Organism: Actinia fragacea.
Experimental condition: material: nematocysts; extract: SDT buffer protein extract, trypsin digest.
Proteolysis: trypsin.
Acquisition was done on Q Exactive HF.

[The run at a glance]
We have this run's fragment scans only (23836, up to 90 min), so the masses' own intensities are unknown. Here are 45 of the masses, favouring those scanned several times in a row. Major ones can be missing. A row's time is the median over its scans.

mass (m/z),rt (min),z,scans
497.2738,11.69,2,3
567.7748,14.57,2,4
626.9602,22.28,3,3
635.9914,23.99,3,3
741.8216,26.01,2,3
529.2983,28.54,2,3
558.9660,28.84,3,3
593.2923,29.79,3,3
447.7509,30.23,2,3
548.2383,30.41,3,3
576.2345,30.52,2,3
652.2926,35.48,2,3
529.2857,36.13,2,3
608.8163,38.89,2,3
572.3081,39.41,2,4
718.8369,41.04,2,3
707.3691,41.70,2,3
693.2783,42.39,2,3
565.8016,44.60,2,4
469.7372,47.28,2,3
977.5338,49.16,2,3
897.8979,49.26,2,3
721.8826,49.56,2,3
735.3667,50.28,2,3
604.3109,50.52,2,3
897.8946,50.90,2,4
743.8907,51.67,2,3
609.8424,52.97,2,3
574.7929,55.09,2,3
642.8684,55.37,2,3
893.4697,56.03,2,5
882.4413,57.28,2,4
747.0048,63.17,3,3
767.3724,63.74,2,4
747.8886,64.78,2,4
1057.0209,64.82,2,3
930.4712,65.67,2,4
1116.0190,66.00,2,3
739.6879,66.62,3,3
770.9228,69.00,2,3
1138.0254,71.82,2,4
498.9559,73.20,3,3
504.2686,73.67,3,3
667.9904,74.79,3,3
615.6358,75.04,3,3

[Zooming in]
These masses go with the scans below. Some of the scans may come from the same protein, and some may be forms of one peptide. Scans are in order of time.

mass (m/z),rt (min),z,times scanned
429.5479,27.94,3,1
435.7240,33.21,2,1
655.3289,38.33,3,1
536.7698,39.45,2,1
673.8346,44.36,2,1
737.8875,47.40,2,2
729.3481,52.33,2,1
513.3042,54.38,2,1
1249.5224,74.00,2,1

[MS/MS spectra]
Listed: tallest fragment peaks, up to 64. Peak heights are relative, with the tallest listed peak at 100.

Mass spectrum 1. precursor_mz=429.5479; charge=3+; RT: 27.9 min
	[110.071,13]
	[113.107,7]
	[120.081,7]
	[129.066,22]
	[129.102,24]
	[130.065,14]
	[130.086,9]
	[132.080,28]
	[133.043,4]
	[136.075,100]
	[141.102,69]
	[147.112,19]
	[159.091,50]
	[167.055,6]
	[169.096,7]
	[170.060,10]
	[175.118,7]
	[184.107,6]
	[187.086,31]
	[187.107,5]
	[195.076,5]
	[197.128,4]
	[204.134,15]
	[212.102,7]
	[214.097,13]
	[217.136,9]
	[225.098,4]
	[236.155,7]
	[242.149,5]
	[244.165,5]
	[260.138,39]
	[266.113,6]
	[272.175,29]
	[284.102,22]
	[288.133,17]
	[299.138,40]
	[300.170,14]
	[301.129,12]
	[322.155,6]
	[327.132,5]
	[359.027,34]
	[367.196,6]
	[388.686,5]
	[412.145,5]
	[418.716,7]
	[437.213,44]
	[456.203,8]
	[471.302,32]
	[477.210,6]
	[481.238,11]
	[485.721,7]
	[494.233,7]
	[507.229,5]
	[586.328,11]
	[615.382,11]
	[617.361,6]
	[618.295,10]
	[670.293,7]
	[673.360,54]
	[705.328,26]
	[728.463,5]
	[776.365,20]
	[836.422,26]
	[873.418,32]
Suggested sequence: TWYYSDARPK
ID confidence: 90%
Explained peaks:
| m/z | ion |
|---|---|
| 136.075 | Imm-Y |
| 673.360 | y6+ |
| 159.091 | Imm-W |
| 260.138 | a2+ |
| 471.302 | y4+ |
| 836.422 | y7+ |
| 129.102 | y1-H2O+ |
| 147.112 | y1+ |
| 288.133 | b2+ |
| 586.328 | y5+ |
| 130.086 | y1-NH3+ |
| 236.155 | y4++ |
| 418.716 | y7++ |
| 244.165 | y2+ |

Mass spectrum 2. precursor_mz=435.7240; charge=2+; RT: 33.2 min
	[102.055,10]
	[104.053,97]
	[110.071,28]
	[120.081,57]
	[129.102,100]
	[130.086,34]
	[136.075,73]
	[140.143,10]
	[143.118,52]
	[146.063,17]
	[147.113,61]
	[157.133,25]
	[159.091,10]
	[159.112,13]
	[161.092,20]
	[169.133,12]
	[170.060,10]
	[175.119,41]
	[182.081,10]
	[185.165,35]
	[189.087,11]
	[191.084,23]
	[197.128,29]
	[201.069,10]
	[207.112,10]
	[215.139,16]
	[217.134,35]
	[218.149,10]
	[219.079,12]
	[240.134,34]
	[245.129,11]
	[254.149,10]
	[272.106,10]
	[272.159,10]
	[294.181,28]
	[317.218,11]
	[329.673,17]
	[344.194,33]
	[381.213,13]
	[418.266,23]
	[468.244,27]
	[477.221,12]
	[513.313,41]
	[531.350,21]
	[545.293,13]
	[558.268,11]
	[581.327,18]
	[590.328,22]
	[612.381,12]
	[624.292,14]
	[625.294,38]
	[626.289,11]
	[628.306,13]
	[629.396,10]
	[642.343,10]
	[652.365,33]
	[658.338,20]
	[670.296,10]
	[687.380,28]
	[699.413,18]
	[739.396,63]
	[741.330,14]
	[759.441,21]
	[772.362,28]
Suggested sequence: MSALSSFK
ID confidence: 99%
Explained peaks:
| m/z | ion |
|---|---|
| 129.102 | y1-H2O+ |
| 104.053 | Imm-M |
| 739.396 | y7+ |
| 147.113 | y1+ |
| 120.081 | Imm-F |
| 130.086 | y1-NH3+ |
| 652.365 | y6+ |
| 294.181 | y2+ |
| 468.244 | y4+ |
| 191.084 | a2+ |
| 581.327 | y5+ |
| 381.213 | y3+ |
| 219.079 | b2+ |
| 272.159 | internal SAL |
| 272.106 | b3-H2O+ |
| 201.069 | b2-H2O+ |
| 254.149 | internal SAL-H2O |

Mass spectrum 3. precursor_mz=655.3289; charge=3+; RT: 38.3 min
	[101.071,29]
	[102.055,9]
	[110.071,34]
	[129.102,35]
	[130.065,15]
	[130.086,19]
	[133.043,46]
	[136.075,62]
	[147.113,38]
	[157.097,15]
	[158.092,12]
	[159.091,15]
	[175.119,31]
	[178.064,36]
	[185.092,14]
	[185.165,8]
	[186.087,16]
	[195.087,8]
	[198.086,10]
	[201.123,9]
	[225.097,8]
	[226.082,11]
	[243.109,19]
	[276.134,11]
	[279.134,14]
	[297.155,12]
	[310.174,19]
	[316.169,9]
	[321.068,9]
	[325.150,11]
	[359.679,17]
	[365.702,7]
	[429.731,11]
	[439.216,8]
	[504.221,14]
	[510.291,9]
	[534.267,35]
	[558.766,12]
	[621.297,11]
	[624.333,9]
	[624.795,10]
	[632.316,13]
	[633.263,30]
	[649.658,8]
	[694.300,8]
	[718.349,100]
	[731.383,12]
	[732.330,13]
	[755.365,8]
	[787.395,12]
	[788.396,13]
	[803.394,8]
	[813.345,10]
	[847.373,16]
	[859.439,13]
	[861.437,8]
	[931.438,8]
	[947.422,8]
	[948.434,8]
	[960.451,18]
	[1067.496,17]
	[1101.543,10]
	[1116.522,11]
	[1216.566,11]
Suggested sequence: QNVLGHVQQGGQPSPFDR
ID confidence: 90%
Explained peaks:
| m/z | ion |
|---|---|
| 718.349 | y6+ |
| 534.267 | y4+ |
| 110.071 | Imm-H |
| 175.119 | y1+ |
| 101.071 | a1+ |
| 243.109 | b2+ |
| 960.451 | y9+ |
| 359.679 | y6++ |
| 186.087 | internal QG |
| 157.097 | internal PS-CO |
| 185.092 | internal PS |
| 859.439 | b8-NH3+ |
| 632.316 | b6-NH3+ |
| 731.383 | b7-NH3+ |
| 158.092 | y1-NH3+ |
| 325.150 | b3-NH3+ |
| 1216.566 | y11+ |
| 429.731 | b8-H2O++ |
| 226.082 | b2-NH3+ |
| 621.297 | y5+ |
| 1101.543 | b11-NH3+ |
| 316.169 | b6-H2O++ |
| 225.097 | b2-H2O+ |
| 195.087 | internal GH |
| 755.365 | y14++ |
| 649.658 | p-NH3+++ |
| 861.437 | y16++ |
| 803.394 | y15-NH3++ |
| 365.702 | b7-H2O++ |

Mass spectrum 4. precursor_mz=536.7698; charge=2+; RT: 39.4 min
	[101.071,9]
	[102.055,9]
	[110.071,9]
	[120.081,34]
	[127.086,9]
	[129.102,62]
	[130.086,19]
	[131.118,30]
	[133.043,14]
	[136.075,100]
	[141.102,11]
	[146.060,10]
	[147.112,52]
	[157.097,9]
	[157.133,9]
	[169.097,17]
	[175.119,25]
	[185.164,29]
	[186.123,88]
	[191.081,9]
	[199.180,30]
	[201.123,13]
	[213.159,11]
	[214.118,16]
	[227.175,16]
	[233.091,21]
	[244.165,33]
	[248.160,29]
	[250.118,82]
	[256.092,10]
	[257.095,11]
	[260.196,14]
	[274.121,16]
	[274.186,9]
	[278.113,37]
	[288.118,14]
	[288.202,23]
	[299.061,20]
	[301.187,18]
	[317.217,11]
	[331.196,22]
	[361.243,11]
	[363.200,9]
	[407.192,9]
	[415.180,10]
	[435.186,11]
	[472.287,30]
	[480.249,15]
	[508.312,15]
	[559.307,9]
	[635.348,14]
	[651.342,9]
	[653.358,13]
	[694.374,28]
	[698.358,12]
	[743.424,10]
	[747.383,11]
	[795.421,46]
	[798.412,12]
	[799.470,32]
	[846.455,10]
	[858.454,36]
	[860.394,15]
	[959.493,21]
Suggested sequence: NYTADFITK
ID confidence: 99%
Explained peaks:
| m/z | ion |
|---|---|
| 136.075 | Imm-Y |
| 250.118 | a2+ |
| 129.102 | y1-H2O+ |
| 147.112 | y1+ |
| 795.421 | y7+ |
| 278.113 | b2+ |
| 120.081 | Imm-F |
| 248.160 | y2+ |
| 694.374 | y6+ |
| 130.086 | y1-NH3+ |
| 508.312 | y4+ |
| 288.118 | internal TAD |
| 361.243 | y3+ |
| 435.186 | internal TADF |
Probable co-eluting peptide: NVDALDISPK, 2+, precursor 536.29. Ions: b2+ 214.118, y2+ 244.165, y3+ 331.196, y5+ 559.307, y7+ 743.424, y8+ 858.454

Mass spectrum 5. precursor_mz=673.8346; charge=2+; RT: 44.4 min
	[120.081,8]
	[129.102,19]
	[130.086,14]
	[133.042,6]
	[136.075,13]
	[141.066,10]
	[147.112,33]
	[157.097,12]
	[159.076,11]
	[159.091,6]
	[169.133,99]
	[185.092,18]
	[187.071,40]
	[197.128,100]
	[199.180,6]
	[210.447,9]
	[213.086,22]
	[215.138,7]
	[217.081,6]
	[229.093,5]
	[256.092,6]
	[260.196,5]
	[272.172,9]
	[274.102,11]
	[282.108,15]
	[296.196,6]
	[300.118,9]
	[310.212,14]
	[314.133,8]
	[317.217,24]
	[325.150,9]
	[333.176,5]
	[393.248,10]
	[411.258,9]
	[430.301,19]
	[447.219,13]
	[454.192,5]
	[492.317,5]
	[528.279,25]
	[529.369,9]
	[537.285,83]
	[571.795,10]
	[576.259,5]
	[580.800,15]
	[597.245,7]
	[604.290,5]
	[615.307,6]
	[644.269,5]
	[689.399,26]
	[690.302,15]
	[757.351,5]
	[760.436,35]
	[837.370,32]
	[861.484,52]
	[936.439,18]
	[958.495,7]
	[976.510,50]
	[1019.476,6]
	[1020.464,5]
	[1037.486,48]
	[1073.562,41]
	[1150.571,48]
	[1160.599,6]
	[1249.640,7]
Suggested sequence: ADSPDTAC(+57.02)VLGIK
ID confidence: 99%
Explained peaks:
| m/z | ion |
|---|---|
| 537.285 | y10++ |
| 861.484 | y8+ |
| 976.510 | y9+ |
| 1073.562 | y10+ |
| 187.071 | b2+ |
| 760.436 | y7+ |
| 147.112 | y1+ |
| 689.399 | y6+ |
| 528.279 | y10-H2O++ |
| 317.217 | y3+ |
| 213.086 | internal PD |
| 430.301 | y4+ |
| 129.102 | y1-H2O+ |
| 185.092 | internal SP |
| 580.800 | y11++ |
| 282.108 | internal DSP-H2O |
| 130.086 | y1-NH3+ |
| 157.097 | internal SP-CO |
| 274.102 | b3+ |
| 159.076 | a2+ |
| 571.795 | y11-H2O++ |
| 529.369 | y5+ |
| 300.118 | internal DSP |
| 314.133 | internal PDT |
| 958.495 | y9-H2O+ |
| 1160.599 | y11+ |
| 133.042 | Imm-C(cam) |
| 217.081 | internal DT |
| 256.092 | b3-H2O+ |
| 260.196 | y2+ |
| 644.269 | internal PDTAC(+57.02)V |

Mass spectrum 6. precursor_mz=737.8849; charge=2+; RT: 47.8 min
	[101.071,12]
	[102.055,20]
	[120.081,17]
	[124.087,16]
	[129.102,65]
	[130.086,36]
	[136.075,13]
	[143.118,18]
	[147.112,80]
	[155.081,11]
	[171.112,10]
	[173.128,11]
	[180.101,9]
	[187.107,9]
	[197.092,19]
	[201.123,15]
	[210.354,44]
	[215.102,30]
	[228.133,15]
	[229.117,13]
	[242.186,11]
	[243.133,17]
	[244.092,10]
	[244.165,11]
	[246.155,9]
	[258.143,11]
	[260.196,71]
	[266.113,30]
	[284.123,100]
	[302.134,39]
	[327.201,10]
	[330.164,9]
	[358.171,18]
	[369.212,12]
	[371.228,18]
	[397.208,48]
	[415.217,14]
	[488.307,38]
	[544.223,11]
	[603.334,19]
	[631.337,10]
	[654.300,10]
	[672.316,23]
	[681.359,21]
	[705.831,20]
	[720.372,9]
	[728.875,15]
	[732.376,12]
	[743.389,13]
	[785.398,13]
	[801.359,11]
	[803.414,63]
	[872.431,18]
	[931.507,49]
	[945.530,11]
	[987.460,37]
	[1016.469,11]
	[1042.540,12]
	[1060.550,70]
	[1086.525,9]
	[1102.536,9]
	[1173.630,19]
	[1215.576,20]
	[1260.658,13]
Suggested sequence: (+42.01)-ATSIEKAEDVELK
ID confidence: 99%
Explained peaks:
| m/z | ion |
|---|---|
| 284.123 | b3-H2O+ |
| 147.112 | y1+ |
| 260.196 | y2+ |
| 1060.550 | y9+ |
| 129.102 | y1-H2O+ |
| 803.414 | y7+ |
| 931.507 | y8+ |
| 397.208 | b4-H2O+ |
| 302.134 | b3+ |
| 488.307 | y4+ |
| 987.460 | b9+ |
| 130.086 | y1-NH3+ |
| 215.102 | b2+ |
| 681.359 | y12++ |
| 102.055 | Imm-E |
| 1215.576 | b11+ |
| 603.334 | y5+ |
| 1173.630 | y10+ |
| 197.092 | b2-H2O+ |
| 872.431 | b8+ |
| 371.228 | y3-H2O+ |
| 243.133 | internal IE |
| 201.123 | internal SI |
| 728.875 | p-H2O++ |
| 415.217 | b4+ |
| 229.117 | internal VE |
| 743.389 | b7+ |
| 1260.658 | y11+ |
| 785.398 | y7-H2O+ |
| 1042.540 | y9-H2O+ |
| 732.376 | y6+ |
| 258.143 | internal EK |
| 173.128 | internal SI-CO |
| 242.186 | y2-H2O+ |
| 1086.525 | b10+ |
| 187.107 | a2+ |
| 330.164 | internal SIE |

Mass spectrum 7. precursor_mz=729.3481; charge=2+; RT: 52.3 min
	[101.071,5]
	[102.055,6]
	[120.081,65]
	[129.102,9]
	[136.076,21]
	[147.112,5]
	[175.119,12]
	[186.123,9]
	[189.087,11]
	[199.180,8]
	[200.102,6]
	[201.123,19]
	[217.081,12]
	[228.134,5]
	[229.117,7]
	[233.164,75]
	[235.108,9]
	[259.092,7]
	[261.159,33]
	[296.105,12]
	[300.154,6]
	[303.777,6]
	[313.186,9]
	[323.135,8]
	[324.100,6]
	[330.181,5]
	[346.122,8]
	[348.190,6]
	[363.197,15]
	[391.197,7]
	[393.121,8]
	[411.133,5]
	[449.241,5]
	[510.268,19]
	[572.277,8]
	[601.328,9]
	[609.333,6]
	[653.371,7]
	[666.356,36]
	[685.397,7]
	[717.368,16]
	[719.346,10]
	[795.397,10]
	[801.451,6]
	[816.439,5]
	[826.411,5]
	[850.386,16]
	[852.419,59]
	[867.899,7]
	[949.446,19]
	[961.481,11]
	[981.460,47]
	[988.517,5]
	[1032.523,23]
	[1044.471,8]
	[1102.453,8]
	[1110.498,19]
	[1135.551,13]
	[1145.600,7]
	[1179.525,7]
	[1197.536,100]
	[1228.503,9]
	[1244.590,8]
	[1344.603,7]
Suggested sequence: LFSEEGEGVFSTR
ID confidence: 99%
Explained peaks:
| m/z | ion |
|---|---|
| 1197.536 | y11+ |
| 233.164 | a2+ |
| 120.081 | Imm-F |
| 852.419 | y8+ |
| 981.460 | y9+ |
| 666.356 | y6+ |
| 261.159 | b2+ |
| 1110.498 | y10+ |
| 510.268 | y4+ |
| 363.197 | y3+ |
| 217.081 | internal SE |
| 175.119 | y1+ |
| 189.087 | internal ST |
| 795.397 | y7+ |
| 235.108 | internal FS |
| 346.122 | internal SEE |
| 391.197 | internal GVFS |
| 1344.603 | y12+ |
| 259.092 | internal EE |
| 1179.525 | y11-H2O+ |
| 348.190 | b3+ |
| 609.333 | y5+ |
| 102.055 | Imm-E |
| 330.181 | b3-H2O+ |

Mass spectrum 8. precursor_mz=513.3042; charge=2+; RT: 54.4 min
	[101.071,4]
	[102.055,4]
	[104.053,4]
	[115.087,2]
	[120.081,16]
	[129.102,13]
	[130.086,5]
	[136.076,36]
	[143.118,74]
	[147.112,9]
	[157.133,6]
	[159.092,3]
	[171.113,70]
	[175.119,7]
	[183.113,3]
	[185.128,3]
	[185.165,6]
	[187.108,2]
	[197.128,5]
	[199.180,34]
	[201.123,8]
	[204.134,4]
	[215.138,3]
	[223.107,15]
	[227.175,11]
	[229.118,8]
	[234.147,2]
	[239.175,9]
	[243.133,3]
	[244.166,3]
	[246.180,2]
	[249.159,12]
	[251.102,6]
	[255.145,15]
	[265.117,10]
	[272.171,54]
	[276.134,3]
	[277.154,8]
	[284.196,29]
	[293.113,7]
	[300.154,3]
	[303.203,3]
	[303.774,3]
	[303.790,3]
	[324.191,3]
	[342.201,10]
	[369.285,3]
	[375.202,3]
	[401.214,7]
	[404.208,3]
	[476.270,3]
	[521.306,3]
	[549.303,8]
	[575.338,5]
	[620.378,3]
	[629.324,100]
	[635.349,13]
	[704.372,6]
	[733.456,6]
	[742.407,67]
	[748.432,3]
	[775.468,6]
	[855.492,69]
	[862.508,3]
Suggested sequence: AVLLDLEPR
ID confidence: 99%
Explained peaks:
| m/z | ion |
|---|---|
| 629.324 | y5+ |
| 143.118 | a2+ |
| 171.113 | b2+ |
| 855.492 | y7+ |
| 742.407 | y6+ |
| 272.171 | y2+ |
| 199.180 | internal LL-CO |
| 284.196 | b3+ |
| 255.145 | y2-NH3+ |
| 227.175 | internal LL |
| 342.201 | internal LLD |
| 229.118 | internal LD |
| 201.123 | internal LD-CO |
| 401.214 | y3+ |
| 175.119 | y1+ |
| 102.055 | Imm-E |
| 243.133 | internal LE |
| 215.138 | internal LE-CO |

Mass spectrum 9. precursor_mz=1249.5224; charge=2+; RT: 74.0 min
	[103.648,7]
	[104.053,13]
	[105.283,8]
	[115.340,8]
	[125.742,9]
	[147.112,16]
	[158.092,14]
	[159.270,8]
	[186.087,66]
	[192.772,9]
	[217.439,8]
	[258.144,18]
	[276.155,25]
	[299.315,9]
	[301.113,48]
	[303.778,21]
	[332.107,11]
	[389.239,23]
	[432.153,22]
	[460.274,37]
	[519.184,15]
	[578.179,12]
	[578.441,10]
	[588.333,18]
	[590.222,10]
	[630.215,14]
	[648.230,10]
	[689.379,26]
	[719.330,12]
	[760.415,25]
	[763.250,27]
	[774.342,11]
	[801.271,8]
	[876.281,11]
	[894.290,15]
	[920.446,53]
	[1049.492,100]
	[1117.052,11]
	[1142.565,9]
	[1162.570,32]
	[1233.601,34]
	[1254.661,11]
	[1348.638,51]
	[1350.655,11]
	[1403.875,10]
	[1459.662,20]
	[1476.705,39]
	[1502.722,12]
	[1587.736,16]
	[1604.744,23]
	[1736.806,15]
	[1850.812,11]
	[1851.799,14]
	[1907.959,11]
Suggested sequence: NADMSEDMQQDAIEC(+57.02)ATQAIEK
ID confidence: 99%
Explained peaks:
| m/z | ion |
|---|---|
| 1049.492 | y9+ |
| 186.087 | b2+ |
| 920.446 | y8+ |
| 1348.638 | y12+ |
| 301.113 | b3+ |
| 1476.705 | y13+ |
| 460.274 | y4+ |
| 1233.601 | y11+ |
| 1162.570 | y10+ |
| 763.250 | b7+ |
| 689.379 | y6+ |
| 760.415 | y7+ |
| 276.155 | y2+ |
| 389.239 | y3+ |
| 1604.744 | y14+ |
| 432.153 | b4+ |
| 1459.662 | y13-NH3+ |
| 588.333 | y5+ |
| 258.144 | y2-H2O+ |
| 1587.736 | y14-NH3+ |
| 147.112 | y1+ |
| 519.184 | b5+ |
| 894.290 | b8+ |
| 158.092 | a2+ |
| 630.215 | b6-H2O+ |
| 104.053 | Imm-M |
| 876.281 | b8-H2O+ |
| 1850.812 | y16+ |
| 332.107 | internal SED |
| 648.230 | b6+ |

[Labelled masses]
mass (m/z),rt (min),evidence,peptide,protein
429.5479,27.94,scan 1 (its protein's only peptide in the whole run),TWYYSDARPK,Uncharacterized protein LOC116307873 (A0A6P8J279) (rests on one peptide)
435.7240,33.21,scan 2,MSALSSFK,ATP-dependent 6-phosphofructokinase (A0A6P8ITH9)
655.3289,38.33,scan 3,QNVLGHVQQGGQPSPFDR,ATP-dependent 6-phosphofructokinase (A0A6P8ITH9)
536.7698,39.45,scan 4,NYTADFITK,ATP-dependent 6-phosphofructokinase (A0A6P8ITH9)
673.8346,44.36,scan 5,ADSPDTAC(+57.02)VLGIK,ATP-dependent 6-phosphofructokinase (A0A6P8ITH9)
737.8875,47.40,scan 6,(+42.01)-ATSIEKAEDVELK,FERM domain-containing protein 8 (A0A6P8I7H7)
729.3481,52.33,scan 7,LFSEEGEGVFSTR,ATP-dependent 6-phosphofructokinase (A0A6P8ITH9)
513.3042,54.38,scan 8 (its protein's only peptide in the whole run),AVLLDLEPR,Tubulin gamma chain (A0A6P8HNS0) (rests on one peptide)
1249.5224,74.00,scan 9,NADMSEDMQQDAIEC(+57.02)ATQAIEK,Dynein light chain (A0A6P8H226)

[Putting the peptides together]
- Scans 2, 3, 4, 5 and 7: 5 peptides of ATP-dependent 6-phosphofructokinase (LOC116304680, A0A6P8ITH9, Actinia tenebrosa). These scans cover residues 625-632, 701-740 and 770-782 of its 833 residues.